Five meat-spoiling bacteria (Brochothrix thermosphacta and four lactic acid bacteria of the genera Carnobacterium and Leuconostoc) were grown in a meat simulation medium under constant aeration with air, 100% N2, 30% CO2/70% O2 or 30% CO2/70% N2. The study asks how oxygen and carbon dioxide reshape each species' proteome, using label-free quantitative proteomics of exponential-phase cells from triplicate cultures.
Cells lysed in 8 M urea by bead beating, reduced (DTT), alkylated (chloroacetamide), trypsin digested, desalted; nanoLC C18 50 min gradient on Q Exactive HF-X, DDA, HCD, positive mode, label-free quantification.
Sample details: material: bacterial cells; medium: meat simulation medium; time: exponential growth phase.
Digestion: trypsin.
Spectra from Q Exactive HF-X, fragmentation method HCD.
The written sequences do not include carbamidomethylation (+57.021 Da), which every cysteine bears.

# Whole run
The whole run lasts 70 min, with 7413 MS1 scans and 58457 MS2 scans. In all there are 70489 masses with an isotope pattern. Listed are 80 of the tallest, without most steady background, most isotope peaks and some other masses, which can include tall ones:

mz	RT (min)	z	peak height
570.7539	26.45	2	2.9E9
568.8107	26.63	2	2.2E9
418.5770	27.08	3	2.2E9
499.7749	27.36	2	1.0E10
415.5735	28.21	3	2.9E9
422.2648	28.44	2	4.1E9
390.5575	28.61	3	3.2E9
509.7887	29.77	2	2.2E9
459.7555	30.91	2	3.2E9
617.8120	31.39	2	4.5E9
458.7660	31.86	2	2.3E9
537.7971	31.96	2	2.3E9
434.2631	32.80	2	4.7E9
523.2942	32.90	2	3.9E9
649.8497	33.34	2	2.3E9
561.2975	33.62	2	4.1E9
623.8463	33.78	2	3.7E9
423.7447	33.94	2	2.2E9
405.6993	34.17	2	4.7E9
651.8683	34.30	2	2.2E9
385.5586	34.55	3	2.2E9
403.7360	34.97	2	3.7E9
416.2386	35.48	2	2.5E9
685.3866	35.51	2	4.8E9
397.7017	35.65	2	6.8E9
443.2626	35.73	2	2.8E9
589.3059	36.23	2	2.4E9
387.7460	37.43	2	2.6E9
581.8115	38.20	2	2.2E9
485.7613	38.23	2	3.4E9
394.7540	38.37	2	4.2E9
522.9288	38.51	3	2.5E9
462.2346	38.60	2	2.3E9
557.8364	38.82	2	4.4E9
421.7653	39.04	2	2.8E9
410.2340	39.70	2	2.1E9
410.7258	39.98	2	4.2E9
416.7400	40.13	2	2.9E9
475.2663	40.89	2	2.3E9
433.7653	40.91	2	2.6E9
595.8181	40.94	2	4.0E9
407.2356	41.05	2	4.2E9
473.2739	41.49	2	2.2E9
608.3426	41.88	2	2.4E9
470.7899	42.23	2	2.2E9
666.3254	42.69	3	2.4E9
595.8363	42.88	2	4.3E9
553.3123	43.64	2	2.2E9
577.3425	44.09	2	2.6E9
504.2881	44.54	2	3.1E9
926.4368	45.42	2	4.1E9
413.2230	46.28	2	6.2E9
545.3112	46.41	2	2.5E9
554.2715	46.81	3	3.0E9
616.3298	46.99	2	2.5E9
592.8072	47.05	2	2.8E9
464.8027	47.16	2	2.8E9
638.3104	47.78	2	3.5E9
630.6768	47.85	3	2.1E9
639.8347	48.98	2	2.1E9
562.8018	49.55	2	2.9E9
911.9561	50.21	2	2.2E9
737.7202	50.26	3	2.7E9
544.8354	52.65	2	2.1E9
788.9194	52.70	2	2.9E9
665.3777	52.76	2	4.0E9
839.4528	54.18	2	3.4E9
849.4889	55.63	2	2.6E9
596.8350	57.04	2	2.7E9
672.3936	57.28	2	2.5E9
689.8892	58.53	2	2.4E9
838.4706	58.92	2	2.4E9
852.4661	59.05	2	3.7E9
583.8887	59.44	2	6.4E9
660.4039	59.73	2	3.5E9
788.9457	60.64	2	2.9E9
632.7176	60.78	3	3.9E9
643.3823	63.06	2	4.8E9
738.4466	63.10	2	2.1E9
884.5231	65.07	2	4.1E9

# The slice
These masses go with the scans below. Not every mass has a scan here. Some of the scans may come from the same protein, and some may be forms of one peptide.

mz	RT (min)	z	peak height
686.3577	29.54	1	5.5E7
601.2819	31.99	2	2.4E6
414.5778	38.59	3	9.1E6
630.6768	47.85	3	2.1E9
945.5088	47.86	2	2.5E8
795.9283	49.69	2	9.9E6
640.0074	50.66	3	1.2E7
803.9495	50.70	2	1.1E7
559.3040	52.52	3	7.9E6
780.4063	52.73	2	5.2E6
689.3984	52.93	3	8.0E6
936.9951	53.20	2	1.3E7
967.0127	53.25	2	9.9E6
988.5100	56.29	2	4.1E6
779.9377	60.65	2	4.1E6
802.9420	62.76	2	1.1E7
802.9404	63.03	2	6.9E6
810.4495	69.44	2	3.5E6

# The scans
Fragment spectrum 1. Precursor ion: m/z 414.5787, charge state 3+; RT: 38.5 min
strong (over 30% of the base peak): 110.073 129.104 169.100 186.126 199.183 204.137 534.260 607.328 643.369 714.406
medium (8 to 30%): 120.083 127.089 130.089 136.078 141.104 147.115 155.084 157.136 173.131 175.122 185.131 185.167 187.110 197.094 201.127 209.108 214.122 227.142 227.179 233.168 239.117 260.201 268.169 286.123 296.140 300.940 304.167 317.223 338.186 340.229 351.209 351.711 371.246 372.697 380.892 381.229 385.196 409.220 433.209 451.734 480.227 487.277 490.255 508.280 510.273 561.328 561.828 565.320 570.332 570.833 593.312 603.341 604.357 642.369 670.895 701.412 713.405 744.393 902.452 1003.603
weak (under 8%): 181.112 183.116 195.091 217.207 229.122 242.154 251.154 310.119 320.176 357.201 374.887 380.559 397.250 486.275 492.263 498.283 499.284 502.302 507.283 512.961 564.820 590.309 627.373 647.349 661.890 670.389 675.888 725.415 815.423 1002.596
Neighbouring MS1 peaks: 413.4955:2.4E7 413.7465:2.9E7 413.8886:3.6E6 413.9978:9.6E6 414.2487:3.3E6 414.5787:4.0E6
First choice: LLISAHPTYAR
Estimated probability: 0.99
Source protein: Rqc2 homolog RqcH (fbnA, A0A1D2KVW8)
Annotated peaks: {"y1": 175.122, "y3": 409.220, "y4": 510.273, "y5": 607.328, "y5++": 304.167, "y6": 744.393, "y6++": 372.697, "y7": 815.423, "y8": 902.452, "y8++": 451.734, "y9++": 508.280, "y10++": 564.820, "b2": 227.179, "y4-H2O": 492.263, "y5-NH3": 590.309, "a2": 199.183, "internal SAH": 296.140, "H immonium": 110.073, "Y immonium": 136.078}
Likely interfering peptide: GHDIGLITEER/3 at m/z 413.89, with b2 195.091, b3 310.119, y3 433.209, b5 480.227, y4 534.260, b6 593.312, y5 647.349

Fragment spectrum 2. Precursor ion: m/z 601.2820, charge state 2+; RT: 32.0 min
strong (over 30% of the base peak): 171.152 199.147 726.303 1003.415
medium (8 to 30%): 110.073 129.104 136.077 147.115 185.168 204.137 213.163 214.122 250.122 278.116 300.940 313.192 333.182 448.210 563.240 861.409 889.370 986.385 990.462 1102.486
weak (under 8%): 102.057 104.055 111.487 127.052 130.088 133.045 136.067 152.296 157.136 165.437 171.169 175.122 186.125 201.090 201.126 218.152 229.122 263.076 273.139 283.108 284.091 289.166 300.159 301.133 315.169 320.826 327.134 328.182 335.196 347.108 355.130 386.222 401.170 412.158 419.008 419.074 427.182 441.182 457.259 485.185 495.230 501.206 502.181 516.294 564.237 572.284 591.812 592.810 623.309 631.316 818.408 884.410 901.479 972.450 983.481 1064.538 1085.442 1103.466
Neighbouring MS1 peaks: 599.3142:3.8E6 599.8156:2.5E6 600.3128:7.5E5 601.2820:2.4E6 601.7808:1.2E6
First choice: VVNYYDDEGK
Estimated probability: 0.99
Source protein: Rqc2 homolog RqcH (fbnA, A0A1D2KVW8)
Annotated peaks: {"y1": 147.115, "y2": 204.137, "y3": 333.182, "y4": 448.210, "y5": 563.240, "y6": 726.303, "y7": 889.370, "y8": 1003.415, "y9": 1102.486, "b2": 199.147, "b3": 313.192, "y1-H2O": 129.104, "y1-NH3": 130.088, "y2-H2O": 186.125, "y3-H2O": 315.169, "y8-NH3": 986.385, "a2": 171.152, "internal VN": 214.122, "internal NY-CO": 250.122, "internal NY": 278.116, "internal NYY": 441.182, "E immonium": 102.057, "Y immonium": 136.077}

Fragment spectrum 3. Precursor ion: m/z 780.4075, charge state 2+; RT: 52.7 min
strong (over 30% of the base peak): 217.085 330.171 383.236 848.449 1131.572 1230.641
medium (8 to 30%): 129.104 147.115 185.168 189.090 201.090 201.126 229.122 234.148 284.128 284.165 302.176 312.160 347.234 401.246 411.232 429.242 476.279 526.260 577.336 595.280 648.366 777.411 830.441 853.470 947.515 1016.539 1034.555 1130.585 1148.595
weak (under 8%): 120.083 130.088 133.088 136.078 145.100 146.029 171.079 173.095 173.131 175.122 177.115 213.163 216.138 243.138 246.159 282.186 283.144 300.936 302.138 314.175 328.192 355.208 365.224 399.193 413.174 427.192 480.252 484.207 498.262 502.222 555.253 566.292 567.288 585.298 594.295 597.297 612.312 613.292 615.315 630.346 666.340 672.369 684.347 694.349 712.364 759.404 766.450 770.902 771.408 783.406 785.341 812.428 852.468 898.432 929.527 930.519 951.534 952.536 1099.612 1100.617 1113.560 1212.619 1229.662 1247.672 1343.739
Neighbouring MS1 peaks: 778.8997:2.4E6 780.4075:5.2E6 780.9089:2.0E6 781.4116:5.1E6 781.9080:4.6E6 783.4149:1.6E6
First choice: TDLVN(-17.03)SVAEATELSK
Estimated probability: 0.75
Not ruled out: something else - 0.25
Source protein: HU family DNA-binding protein (hbs, A0A1D2JWY2), if the peptide is right
Annotated peaks: {"y1": 147.115, "y2": 234.148, "y3": 347.234, "y4": 476.279, "y6": 648.366, "y7": 777.411, "y8": 848.449, "y9": 947.515, "y10": 1034.555, "y11": 1131.572, "y11++": 566.292, "y12": 1230.641, "y13++": 672.369, "b2": 217.085, "b3": 330.171, "b4": 429.242, "b5": 526.260, "b6": 613.292, "b7": 712.364, "b8": 783.406, "y1-H2O": 129.104, "y1-NH3": 130.088, "y2-H2O": 216.138, "y7-H2O": 759.404, "y8-H2O": 830.441, "y10-H2O": 1016.539, "y11-H2O": 1113.560, "y12-H2O": 1212.619, "b3-H2O": 312.160, "b4-H2O": 411.232, "b6-H2O": 595.280, "b7-H2O": 694.349, "a2": 189.090, "a3": 302.176, "a4": 401.246, "a5": 498.262, "a6": 585.298, "precursor-H2O++": 771.408, "internal AT-CO": 145.100, "internal AT": 173.095, "internal LS-CO": 173.131, "internal LV-CO": 185.168, "internal AE": 201.090, "internal LS": 201.126, "internal LV": 213.163, "internal DL": 229.122, "internal EL": 243.138, "internal VN(-17.03)S": 284.128, "internal EAT": 302.138, "internal DLV": 328.192}

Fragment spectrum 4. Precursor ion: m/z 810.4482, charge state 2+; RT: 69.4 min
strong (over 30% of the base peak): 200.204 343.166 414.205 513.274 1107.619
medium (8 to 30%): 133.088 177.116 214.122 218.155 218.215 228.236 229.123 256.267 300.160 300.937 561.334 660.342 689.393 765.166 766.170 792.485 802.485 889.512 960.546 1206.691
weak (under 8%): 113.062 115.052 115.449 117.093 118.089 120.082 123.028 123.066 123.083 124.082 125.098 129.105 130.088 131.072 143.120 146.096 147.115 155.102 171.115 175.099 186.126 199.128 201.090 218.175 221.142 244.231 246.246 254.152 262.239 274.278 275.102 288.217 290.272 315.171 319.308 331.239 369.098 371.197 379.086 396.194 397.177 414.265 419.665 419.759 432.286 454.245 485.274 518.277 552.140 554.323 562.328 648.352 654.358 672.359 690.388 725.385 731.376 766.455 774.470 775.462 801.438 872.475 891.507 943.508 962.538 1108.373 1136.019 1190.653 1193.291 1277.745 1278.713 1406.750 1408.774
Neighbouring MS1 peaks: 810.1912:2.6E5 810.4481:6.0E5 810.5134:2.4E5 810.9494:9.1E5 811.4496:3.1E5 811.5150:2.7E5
First choice: (+43.01)-AVEAVFASIQETLAK
Estimated probability: 0.90
Source protein: HU family DNA-binding protein (hbs, A0A1D2JWY2)
Annotated peaks: {"y1": 147.115, "y2": 218.155, "y3": 331.239, "y4": 432.286, "y5": 561.334, "y6": 689.393, "y7": 802.485, "y8": 889.512, "y9": 960.546, "y10": 1107.619, "y11": 1206.691, "b1": 115.052, "b2": 214.122, "b3": 343.166, "b4": 414.205, "b5": 513.274, "b6": 660.342, "b7": 731.376, "y1-H2O": 129.105, "y1-NH3": 130.088, "y6-NH3": 672.359, "b4-H2O": 396.194, "a2": 186.126, "a3": 315.171, "precursor-H2O++": 801.438, "internal AV-CO": 143.120, "internal AV": 171.115, "internal EA": 201.090, "internal VE": 229.123, "internal VEA": 300.160, "internal IQE": 371.197, "F immonium": 120.082}

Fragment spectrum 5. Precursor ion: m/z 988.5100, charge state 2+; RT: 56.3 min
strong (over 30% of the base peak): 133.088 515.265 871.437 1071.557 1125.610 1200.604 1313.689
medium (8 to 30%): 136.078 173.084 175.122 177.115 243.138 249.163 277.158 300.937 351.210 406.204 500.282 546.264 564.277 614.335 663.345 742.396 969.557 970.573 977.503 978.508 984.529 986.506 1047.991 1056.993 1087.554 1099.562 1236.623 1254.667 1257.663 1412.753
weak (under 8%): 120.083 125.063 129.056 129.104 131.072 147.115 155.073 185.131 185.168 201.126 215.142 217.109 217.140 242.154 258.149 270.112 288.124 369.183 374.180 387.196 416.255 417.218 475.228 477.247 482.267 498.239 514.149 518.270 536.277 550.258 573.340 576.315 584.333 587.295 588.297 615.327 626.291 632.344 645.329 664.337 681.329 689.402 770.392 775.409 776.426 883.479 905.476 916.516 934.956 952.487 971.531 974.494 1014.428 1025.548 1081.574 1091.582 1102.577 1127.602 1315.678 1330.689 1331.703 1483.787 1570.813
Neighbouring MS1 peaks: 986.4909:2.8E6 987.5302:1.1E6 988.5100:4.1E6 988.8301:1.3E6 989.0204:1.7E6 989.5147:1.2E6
First choice: YIESAVIESIEQVPNER
Estimated probability: 0.90
Source protein: Rqc2 homolog RqcH (fbnA, A0A1D2KVW8)
Annotated peaks: {"y1": 175.122, "y4": 515.265, "y5": 614.335, "y6": 742.396, "y7": 871.437, "y8": 984.529, "y9": 1071.557, "y10": 1200.604, "y11": 1313.689, "y12": 1412.753, "y13": 1483.787, "b2": 277.158, "b3": 406.204, "b5": 564.277, "b6": 663.345, "b7": 776.426, "b8": 905.476, "y4-NH3": 498.239, "b4-H2O": 475.228, "b5-H2O": 546.264, "b6-H2O": 645.329, "b9-H2O": 974.494, "a2": 249.163, "a5": 536.277, "internal SI": 201.126, "internal IE-CO": 215.142, "internal IE": 243.138, "internal SAV": 258.149, "internal ESA-H2O": 270.112, "internal ESA": 288.124, "internal ESAV": 387.196, "Y immonium": 136.078}
Likely interfering peptide: AIFASDLGLTPSNDGEVIR/2 at m/z 988.03, with b2 185.131, y5 573.340, b8 775.409, y9 986.506, y10 1087.554, y12 1257.663

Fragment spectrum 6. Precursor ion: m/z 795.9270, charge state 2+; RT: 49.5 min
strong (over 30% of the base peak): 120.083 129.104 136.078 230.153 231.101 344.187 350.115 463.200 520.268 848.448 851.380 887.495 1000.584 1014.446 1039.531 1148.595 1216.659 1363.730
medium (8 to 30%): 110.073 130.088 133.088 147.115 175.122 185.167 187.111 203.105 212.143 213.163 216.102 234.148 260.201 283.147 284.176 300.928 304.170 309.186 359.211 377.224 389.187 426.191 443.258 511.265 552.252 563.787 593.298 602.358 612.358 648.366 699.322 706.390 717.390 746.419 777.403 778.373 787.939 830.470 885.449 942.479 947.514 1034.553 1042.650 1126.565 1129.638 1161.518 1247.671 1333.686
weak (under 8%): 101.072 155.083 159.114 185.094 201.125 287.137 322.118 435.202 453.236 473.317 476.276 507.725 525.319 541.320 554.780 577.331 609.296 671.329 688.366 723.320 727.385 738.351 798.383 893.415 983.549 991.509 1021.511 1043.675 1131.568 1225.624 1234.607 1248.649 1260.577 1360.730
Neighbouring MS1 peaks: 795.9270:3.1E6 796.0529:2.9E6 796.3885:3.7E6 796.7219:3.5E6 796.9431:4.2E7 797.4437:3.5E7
First choice: no confident match

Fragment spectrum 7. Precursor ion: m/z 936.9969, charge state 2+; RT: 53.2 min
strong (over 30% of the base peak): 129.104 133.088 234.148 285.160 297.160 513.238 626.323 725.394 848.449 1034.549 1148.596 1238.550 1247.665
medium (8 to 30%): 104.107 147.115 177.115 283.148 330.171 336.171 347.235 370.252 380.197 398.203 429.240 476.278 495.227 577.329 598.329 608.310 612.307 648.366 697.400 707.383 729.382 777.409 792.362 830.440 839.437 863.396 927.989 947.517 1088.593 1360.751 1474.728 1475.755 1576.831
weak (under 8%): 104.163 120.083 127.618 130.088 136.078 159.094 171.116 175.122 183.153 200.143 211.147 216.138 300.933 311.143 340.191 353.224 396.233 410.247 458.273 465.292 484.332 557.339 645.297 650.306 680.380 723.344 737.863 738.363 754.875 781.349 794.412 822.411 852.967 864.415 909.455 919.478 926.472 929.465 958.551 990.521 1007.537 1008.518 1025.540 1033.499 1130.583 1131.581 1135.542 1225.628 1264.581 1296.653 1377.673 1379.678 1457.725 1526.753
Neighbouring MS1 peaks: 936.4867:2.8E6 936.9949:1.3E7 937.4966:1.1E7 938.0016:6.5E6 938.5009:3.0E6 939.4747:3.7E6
First choice: AN(-17.03)KTDLVNSVAEATELSK
Estimated probability: 0.75
Not ruled out: something else - 0.25
Source protein: HU family DNA-binding protein (hbs, A0A1D2JWY2), if the peptide is right
Annotated peaks: {"y1": 147.115, "y2": 234.148, "y3": 347.235, "y4": 476.278, "y5": 577.329, "y6": 648.366, "y7": 777.409, "y8": 848.449, "y9": 947.517, "y10": 1034.549, "y11": 1148.596, "y12": 1247.665, "y13": 1360.751, "y15": 1576.831, "y16++": 852.967, "b3": 297.160, "b5": 513.238, "b6": 626.323, "b7": 725.394, "b8": 839.437, "b9": 926.472, "b10": 1025.540, "b12": 1225.628, "b13": 1296.653, "b15": 1526.753, "y1-H2O": 129.104, "y1-NH3": 130.088, "y2-H2O": 216.138, "y8-H2O": 830.440, "y11-H2O": 1130.583, "y14-H2O++": 729.382, "b4-H2O": 380.197, "b5-H2O": 495.227, "b6-H2O": 608.310, "b7-H2O": 707.383, "b8-NH3": 822.411, "b10-H2O": 1007.537, "b10-NH3": 1008.518, "b15-H2O++": 754.875, "a6": 598.329, "a7": 697.400, "precursor-H2O++": 927.989, "internal VA": 171.116, "internal TDL": 330.171, "internal TDLV": 429.240, "y11-H2O isotope": 1131.581}

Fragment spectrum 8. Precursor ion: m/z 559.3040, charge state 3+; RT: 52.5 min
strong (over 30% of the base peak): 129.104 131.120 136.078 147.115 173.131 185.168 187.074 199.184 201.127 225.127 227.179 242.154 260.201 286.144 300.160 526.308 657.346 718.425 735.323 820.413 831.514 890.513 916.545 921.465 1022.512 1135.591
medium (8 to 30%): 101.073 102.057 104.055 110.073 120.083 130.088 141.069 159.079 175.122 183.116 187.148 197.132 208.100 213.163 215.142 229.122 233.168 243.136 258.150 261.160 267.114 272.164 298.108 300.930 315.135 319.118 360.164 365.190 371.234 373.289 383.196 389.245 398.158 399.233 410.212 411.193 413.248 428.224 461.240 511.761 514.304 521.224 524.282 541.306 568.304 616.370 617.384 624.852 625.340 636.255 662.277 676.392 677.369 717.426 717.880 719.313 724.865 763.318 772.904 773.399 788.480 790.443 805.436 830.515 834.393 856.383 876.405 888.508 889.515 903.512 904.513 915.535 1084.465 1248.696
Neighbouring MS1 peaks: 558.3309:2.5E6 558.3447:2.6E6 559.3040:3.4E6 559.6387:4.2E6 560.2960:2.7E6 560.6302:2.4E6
First choice: LQGELLTTYMHEIK
Estimated probability: 0.99
Source protein: Rqc2 homolog RqcH (fbnA, A0A1D2KVW8)
Annotated peaks: {"y1": 147.115, "y2": 260.201, "y3": 389.245, "y4": 526.308, "y5": 657.346, "y6": 820.413, "y7": 921.465, "y7++": 461.240, "y8": 1022.512, "y8++": 511.761, "y9": 1135.591, "y9++": 568.304, "y10++": 624.852, "y12++": 717.880, "b2": 242.154, "b4": 428.224, "b5": 541.306, "y1-H2O": 129.104, "y1-NH3": 130.088, "y3-H2O": 371.234, "y13-H2O++": 772.904, "y13-NH3++": 773.399, "b2-NH3": 225.127, "b4-H2O": 410.212, "b4-NH3": 411.193, "b5-NH3": 524.282, "internal GEL": 300.160, "internal QGE": 315.135, "internal MHE": 398.158, "internal GELL": 413.248, "Q immonium": 101.073, "E immonium": 102.057, "M immonium": 104.055, "H immonium": 110.073, "Y immonium": 136.078}

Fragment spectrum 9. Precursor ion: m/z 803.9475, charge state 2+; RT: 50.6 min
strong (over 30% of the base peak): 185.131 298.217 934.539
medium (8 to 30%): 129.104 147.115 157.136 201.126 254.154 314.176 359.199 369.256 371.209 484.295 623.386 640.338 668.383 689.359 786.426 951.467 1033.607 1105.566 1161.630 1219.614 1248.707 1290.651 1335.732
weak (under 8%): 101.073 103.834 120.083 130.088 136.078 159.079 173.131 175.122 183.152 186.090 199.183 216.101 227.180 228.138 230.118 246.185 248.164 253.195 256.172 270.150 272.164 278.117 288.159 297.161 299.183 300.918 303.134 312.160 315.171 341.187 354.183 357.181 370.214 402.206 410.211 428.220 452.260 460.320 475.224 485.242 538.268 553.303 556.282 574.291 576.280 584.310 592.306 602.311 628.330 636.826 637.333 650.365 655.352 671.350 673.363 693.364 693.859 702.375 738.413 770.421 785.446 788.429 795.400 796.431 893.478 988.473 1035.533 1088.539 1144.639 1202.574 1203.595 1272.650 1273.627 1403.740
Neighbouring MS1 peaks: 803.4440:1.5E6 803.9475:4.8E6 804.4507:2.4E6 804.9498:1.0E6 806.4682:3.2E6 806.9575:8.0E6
First choice: ASLSSQVPVDYTLVK
Estimated probability: 0.99
Source protein: Rqc2 homolog RqcH (fbnA, A0A1D2KVW8)
Annotated peaks: {"y1": 147.115, "y2": 246.185, "y4": 460.320, "y5": 623.386, "y6": 738.413, "y8": 934.539, "y9": 1033.607, "y11": 1248.707, "y12": 1335.732, "b2": 159.079, "b3": 272.164, "b4": 359.199, "b6": 574.291, "b7": 673.363, "b8": 770.421, "y1-H2O": 129.104, "y1-NH3": 130.088, "y10-NH3": 1144.639, "b3-H2O": 254.154, "b4-H2O": 341.187, "b5-H2O": 428.220, "b6-H2O": 556.282, "b7-H2O": 655.352, "internal SLS-H2O": 270.150, "internal SLS": 288.159, "internal SQV-H2O": 297.161, "internal SSQ": 303.134, "internal PVD": 312.160, "internal SQV": 315.171, "internal SSQV": 402.206, "internal PVDY": 475.224, "internal PVDYTL": 689.359, "Q immonium": 101.073, "Y immonium": 136.078}

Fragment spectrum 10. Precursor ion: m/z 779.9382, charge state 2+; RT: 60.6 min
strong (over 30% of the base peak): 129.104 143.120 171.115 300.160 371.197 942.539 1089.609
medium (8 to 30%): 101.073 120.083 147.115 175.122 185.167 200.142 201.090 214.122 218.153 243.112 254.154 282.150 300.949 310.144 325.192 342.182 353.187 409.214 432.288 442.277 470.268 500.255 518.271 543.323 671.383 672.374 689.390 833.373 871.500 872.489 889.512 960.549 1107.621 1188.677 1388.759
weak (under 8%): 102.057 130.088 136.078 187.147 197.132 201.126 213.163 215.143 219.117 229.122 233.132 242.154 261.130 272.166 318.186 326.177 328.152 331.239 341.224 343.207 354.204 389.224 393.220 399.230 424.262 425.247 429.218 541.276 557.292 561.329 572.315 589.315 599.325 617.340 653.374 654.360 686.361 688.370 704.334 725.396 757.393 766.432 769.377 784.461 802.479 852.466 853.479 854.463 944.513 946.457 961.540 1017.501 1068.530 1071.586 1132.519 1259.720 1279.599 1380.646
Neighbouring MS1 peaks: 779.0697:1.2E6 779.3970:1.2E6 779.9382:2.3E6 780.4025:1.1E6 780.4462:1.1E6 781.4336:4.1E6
First choice: none found

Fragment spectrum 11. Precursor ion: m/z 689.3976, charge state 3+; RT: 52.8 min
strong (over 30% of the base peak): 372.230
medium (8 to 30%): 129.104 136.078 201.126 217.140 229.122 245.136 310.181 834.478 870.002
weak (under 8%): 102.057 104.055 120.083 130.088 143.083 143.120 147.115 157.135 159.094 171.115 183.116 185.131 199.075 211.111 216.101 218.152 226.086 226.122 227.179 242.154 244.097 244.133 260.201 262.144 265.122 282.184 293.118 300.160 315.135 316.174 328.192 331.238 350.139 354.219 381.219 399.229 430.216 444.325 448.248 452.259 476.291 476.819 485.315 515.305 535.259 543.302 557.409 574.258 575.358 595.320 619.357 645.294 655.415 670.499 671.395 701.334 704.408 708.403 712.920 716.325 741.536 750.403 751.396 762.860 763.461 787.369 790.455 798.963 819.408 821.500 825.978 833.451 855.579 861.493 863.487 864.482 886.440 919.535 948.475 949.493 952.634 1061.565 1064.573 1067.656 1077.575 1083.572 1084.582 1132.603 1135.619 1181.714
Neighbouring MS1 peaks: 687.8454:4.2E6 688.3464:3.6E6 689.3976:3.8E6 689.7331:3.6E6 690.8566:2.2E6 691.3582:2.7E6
First choice: EVVAAATDKNDPNAILIALK
Estimated probability: 0.99
Source protein: Rqc2 homolog RqcH (fbnA, A0A1D2KVW8)
Annotated peaks: {"y1": 147.115, "y2": 260.201, "y3": 331.238, "y4": 444.325, "y5": 557.409, "y6": 670.499, "y7": 741.536, "y8": 855.579, "y9": 952.634, "y9++": 476.819, "y10": 1067.656, "y11": 1181.714, "y13++": 712.920, "y15++": 798.963, "y16++": 834.478, "y17++": 870.002, "y18++": 919.535, "b2": 229.122, "b3": 328.192, "b4": 399.229, "y1-H2O": 129.104, "y1-NH3": 130.088, "y13-NH3++": 704.408, "y15-NH3++": 790.455, "y17-NH3++": 861.493, "b2-H2O": 211.111, "b3-H2O": 310.181, "b4-H2O": 381.219, "b5-H2O": 452.259, "a1": 102.057, "a2": 201.126, "internal AAT-H2O": 226.122, "internal VAA": 242.154, "internal AAT": 244.133}
Likely interfering peptide: MLALDEEVSTLR/2 at m/z 688.87, with b2 245.136, b3 316.174, y4 476.291, y5 575.358, y7 833.451, y8 948.475, y9 1061.565, y10 1132.603

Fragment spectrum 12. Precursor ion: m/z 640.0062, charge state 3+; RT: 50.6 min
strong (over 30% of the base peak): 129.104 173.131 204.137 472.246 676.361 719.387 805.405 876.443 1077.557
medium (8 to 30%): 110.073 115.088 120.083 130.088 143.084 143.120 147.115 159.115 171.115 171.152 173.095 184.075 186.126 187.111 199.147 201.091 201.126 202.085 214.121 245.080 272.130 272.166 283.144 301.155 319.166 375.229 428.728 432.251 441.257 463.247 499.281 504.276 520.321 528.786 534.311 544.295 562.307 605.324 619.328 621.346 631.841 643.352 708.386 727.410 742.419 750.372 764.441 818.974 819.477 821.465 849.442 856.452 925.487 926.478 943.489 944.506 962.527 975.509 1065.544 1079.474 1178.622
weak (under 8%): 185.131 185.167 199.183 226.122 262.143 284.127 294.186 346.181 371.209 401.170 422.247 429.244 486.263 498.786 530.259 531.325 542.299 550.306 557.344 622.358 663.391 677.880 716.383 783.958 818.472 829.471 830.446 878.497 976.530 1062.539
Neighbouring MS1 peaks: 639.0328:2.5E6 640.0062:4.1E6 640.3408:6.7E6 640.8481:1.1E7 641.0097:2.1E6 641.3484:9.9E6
First choice: ANKTDLVNSVAEATELS(+27.99)K
Estimated probability: 0.90
Source protein: HU family DNA-binding protein (hbs, A0A1D2JWY2)
Annotated peaks: {"y1": 147.115, "y2": 262.143, "y3": 375.229, "y4": 504.276, "y5": 605.324, "y6": 676.361, "y7": 805.405, "y8": 876.443, "y9": 975.509, "y10": 1062.539, "b5": 530.259, "b6": 643.352, "b7": 742.419, "b8": 856.452, "b8++": 428.728, "b9": 943.489, "b9++": 472.246, "y1-H2O": 129.104, "y1-NH3": 130.088, "y4-H2O": 486.263, "b9-H2O": 925.487, "b9-NH3": 926.478, "b9-H2O++": 463.247, "internal AEA": 272.130, "internal VNS-H2O": 283.144, "internal VNS": 301.155}

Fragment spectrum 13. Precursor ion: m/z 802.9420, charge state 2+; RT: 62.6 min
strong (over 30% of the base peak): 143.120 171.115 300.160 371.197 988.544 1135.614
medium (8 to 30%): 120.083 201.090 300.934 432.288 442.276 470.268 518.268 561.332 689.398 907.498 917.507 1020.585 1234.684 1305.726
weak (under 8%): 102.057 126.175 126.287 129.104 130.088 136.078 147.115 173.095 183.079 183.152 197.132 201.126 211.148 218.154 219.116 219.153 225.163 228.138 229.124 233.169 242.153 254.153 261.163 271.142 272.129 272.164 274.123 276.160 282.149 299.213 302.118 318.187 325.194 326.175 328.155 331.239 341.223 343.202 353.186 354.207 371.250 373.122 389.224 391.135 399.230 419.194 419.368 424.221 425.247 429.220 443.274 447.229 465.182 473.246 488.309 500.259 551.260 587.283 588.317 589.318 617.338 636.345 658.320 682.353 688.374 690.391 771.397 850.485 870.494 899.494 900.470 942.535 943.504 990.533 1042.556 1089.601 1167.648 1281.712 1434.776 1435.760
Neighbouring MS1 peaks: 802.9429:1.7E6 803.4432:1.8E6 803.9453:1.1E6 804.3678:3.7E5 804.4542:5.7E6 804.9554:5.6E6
Relative to scan 4, this peptide measures about 15.01 Da lighter. The peaks in common include scan 4's y1, y2, y3, y4, y5 and y6.
First choice: AVEAVFAS(+27.99)IQETLAK
Estimated probability: 0.85
Not ruled out: something else - 0.15
Source protein: HU family DNA-binding protein (hbs, A0A1D2JWY2)
Annotated peaks: {"y1": 147.115, "y2": 218.154, "y3": 331.239, "y4": 432.288, "y5": 561.332, "y6": 689.398, "y8": 917.507, "y9": 988.544, "y10": 1135.614, "y11": 1234.684, "y12": 1305.726, "y13": 1434.776, "b2": 171.115, "b3": 300.160, "b4": 371.197, "b5": 470.268, "b6": 617.338, "b7": 688.374, "y1-H2O": 129.104, "y1-NH3": 130.088, "y2-NH3": 201.126, "y8-H2O": 899.494, "b3-H2O": 282.149, "b4-H2O": 353.186, "a2": 143.120, "a3": 272.164, "a4": 343.202, "internal EA-CO": 173.095, "internal EA-H2O": 183.079, "internal EA": 201.090, "internal FA": 219.116, "internal VE": 229.124, "internal IQ": 242.153, "internal AVF": 318.187, "internal AVFA": 389.224, "internal VEAV": 399.230, "internal EAVF": 447.229, "E immonium": 102.057, "F immonium": 120.083}

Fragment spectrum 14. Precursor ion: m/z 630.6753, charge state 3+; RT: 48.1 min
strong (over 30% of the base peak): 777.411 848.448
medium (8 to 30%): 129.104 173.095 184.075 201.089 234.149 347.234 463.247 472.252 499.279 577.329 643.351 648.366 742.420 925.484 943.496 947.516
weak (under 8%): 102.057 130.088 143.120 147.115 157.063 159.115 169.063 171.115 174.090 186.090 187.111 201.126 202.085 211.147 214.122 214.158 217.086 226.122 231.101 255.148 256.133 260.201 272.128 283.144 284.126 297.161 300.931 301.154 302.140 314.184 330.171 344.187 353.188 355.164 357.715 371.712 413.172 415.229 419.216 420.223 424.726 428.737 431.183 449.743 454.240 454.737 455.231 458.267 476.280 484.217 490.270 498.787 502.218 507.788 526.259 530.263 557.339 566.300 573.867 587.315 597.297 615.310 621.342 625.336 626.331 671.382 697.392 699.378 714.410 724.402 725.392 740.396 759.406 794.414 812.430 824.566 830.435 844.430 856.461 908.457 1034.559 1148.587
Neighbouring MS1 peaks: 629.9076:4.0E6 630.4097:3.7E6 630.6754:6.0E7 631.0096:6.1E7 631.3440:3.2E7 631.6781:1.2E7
Relative to scan 12, this peptide measures about 27.99 Da lighter. The peaks in common include that scan's b5, b6, b7, b8, b8++, b9, b9++ and y1. Moved by the same mass: scan 12's y2 to 234.149, y3 to 347.234, y4 to 476.280, y5 to 577.329, y6 to 648.366.
First choice: ANKTDLVNSVAEATELSK
Estimated probability: 0.99
Source protein: HU family DNA-binding protein (hbs, A0A1D2JWY2)
Annotated peaks: {"y1": 147.115, "y2": 234.149, "y3": 347.234, "y4": 476.280, "y5": 577.329, "y6": 648.366, "y7": 777.411, "y8": 848.448, "y8++": 424.726, "y9": 947.516, "y10": 1034.559, "y11": 1148.587, "b2": 186.090, "b3": 314.184, "b5": 530.263, "b6": 643.351, "b7": 742.420, "b7++": 371.712, "b8": 856.461, "b8++": 428.737, "b9": 943.496, "b9++": 472.252, "y1-H2O": 129.104, "y1-NH3": 130.088, "y4-H2O": 458.267, "y7-H2O": 759.406, "y8-H2O": 830.435, "b2-NH3": 169.063, "b3-NH3": 297.161, "b6-H2O": 625.336, "b7-H2O": 724.402, "b7-NH3": 725.392, "b8-NH3++": 420.223, "b9-H2O": 925.484, "b9-H2O++": 463.247, "internal VA-CO": 143.120, "internal SV-CO": 159.115, "internal VA": 171.115, "internal AT": 173.095, "internal NS-CO": 174.090, "internal NS-H2O": 184.075, "internal SV": 187.111, "internal AE": 201.089, "internal LS": 201.126, "internal NS": 202.085, "internal VN": 214.122, "internal TD": 217.086, "internal TE": 231.101, "internal AEA": 272.128, "internal VNS-H2O": 283.144, "internal EAT-H2O": 284.126, "internal VNS": 301.154, "internal EAT": 302.140, "internal TDL": 330.171, "internal TEL": 344.187, "internal EATE": 431.183, "E immonium": 102.057}

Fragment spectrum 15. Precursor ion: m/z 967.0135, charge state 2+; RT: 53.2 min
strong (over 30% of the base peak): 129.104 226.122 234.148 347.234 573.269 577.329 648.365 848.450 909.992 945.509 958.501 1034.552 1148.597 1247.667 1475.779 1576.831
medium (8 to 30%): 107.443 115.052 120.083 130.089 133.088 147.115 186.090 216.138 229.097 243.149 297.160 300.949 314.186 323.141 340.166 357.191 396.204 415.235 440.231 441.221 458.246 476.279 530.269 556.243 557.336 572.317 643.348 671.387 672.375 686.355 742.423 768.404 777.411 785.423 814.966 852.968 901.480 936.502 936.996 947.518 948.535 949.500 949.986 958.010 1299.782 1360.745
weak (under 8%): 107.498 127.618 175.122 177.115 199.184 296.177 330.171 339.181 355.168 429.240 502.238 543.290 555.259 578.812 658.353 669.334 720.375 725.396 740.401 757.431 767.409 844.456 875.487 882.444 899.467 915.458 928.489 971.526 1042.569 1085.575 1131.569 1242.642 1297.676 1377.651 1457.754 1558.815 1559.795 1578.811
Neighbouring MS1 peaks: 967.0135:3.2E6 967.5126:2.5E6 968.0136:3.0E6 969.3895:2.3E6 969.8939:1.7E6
Against scan 14, the neutral mass is about 43.01 Da heavier. The peaks in common include that scan's y4, y5, y6, y7, y8, y9, y10 and y11. Shifted by that mass: that scan's b2 to 229.097, b3 to 357.191, b5 to 573.269, b6 to 686.355, b7 to 785.423.
First choice: (+43.01)-ANKTDLVNSVAEATELSK
Estimated probability: 0.90
Source protein: HU family DNA-binding protein (hbs, A0A1D2JWY2)
Annotated peaks: {"y1": 147.115, "y2": 234.148, "y3": 347.234, "y4": 476.279, "y5": 577.329, "y6": 648.365, "y7": 777.411, "y8": 848.450, "y9": 947.518, "y10": 1034.552, "y11": 1148.597, "y12": 1247.667, "y13": 1360.745, "y14": 1475.779, "y15": 1576.831, "y16++": 852.968, "y17++": 909.992, "b1": 115.052, "b2": 229.097, "b3": 357.191, "b4": 458.246, "b5": 573.269, "b6": 686.355, "b7": 785.423, "b8": 899.467, "b10": 1085.575, "b10++": 543.290, "b11++": 578.812, "b14": 1457.754, "y1-H2O": 129.104, "y1-NH3": 130.089, "y2-H2O": 216.138, "y11-NH3": 1131.569, "y15-H2O": 1558.815, "y15-NH3": 1559.795, "y16-NH3++": 844.456, "y17-NH3++": 901.480, "b3-H2O": 339.181, "b3-NH3": 340.166, "b4-H2O": 440.231, "b5-H2O": 555.259, "b5-NH3": 556.243, "b6-NH3": 669.334, "b7-H2O": 767.409, "b7-NH3": 768.404, "b8-NH3": 882.444, "b14-H2O++": 720.375, "a7": 757.431, "precursor-H2O++": 958.010, "precursor-NH3++": 958.501, "internal NK": 243.149, "internal TDL": 330.171, "internal TDLV": 429.240}

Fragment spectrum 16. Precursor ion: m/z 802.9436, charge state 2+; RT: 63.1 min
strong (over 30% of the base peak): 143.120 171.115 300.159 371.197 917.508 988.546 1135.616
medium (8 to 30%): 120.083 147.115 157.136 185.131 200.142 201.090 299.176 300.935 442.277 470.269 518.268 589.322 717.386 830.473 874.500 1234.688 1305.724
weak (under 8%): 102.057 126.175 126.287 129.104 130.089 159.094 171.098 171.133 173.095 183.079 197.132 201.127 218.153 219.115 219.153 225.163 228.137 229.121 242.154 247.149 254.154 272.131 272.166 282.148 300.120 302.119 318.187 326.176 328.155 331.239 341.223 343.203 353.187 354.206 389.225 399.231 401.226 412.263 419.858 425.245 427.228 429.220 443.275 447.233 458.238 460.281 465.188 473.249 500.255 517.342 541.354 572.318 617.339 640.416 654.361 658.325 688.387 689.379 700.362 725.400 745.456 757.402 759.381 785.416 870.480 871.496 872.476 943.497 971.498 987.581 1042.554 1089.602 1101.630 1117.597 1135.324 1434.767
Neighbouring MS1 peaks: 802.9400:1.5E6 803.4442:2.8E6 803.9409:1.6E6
Same precursor as scan 13 and at about the same time. A modification may sit on another residue here, which would move the fragments between the two sites. The peaks in common include that scan's y2, y3, y8, y9, y10, y11, y12 and y13.
First choice: AVEAVFASIQET(+27.99)LAK
Estimated probability: 0.90
Source protein: HU family DNA-binding protein (hbs, A0A1D2JWY2)
Annotated peaks: {"y1": 147.115, "y2": 218.153, "y3": 331.239, "y4": 460.281, "y5": 589.322, "y6": 717.386, "y7": 830.473, "y8": 917.508, "y9": 988.546, "y10": 1135.616, "y11": 1234.688, "y12": 1305.724, "y13": 1434.767, "b2": 171.115, "b3": 300.159, "b4": 371.197, "b5": 470.269, "b6": 617.339, "y1-H2O": 129.104, "y1-NH3": 130.089, "y2-H2O": 200.142, "y2-NH3": 201.127, "y4-H2O": 442.277, "y6-NH3": 700.362, "y10-H2O": 1117.597, "b3-H2O": 282.148, "b4-H2O": 353.187, "b8-H2O": 757.402, "b9-H2O": 870.480, "a2": 143.120, "a3": 272.166, "a4": 343.203, "internal LA-CO": 157.136, "internal EA-CO": 173.095, "internal EA-H2O": 183.079, "internal LA": 185.131, "internal EA": 201.090, "internal FA": 219.115, "internal VF-CO": 219.153, "internal VE": 229.121, "internal IQ": 242.154, "internal VF": 247.149, "internal AVF": 318.187, "internal AVFA": 389.225, "internal VEAV": 399.231, "internal EAVF": 447.233, "E immonium": 102.057, "F immonium": 120.083}

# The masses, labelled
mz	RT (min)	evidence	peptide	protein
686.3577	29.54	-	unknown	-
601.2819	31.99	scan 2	VVNYYDDEGK	fbnA
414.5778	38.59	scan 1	LLISAHPTYAR	fbnA
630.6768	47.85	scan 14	ANKTDLVNSVAEATELSK	hbs
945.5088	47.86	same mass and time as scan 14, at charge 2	ANKTDLVNSVAEATELSK	hbs
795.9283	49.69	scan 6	unknown	-
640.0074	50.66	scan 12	ANKTDLVNSVAEATELS(+27.99)K	hbs
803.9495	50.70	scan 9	ASLSSQVPVDYTLVK	fbnA
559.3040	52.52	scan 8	LQGELLTTYMHEIK	fbnA
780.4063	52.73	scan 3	TDLVN(-17.03)SVAEATELSK (uncertain)	hbs, if the peptide is right
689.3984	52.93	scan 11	EVVAAATDKNDPNAILIALK	fbnA
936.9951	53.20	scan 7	AN(-17.03)KTDLVNSVAEATELSK (uncertain)	hbs, if the peptide is right
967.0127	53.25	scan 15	(+43.01)-ANKTDLVNSVAEATELSK	hbs
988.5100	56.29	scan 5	YIESAVIESIEQVPNER	fbnA
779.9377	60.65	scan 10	unknown	-
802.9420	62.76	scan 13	AVEAVFAS(+27.99)IQETLAK	hbs
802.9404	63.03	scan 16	AVEAVFASIQET(+27.99)LAK	hbs
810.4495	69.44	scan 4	(+43.01)-AVEAVFASIQETLAK	hbs

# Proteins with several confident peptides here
- Scans 1, 2, 5, 8, 9 and 11: 6 peptides of Rqc2 homolog RqcH (fbnA, A0A1D2KVW8). These scans cover residues 48-58, 82-98, 210-229, 324-337, 345-354 and 517-531 of its 567 residues.
- Scans 4, 12, 13, 14, 15 and 16: 2 peptides of HU family DNA-binding protein (hbs, A0A1D2JWY2). These scans cover residues 2-19 and 25-39 of its 91 residues. Scans 3 and 7 may belong here too.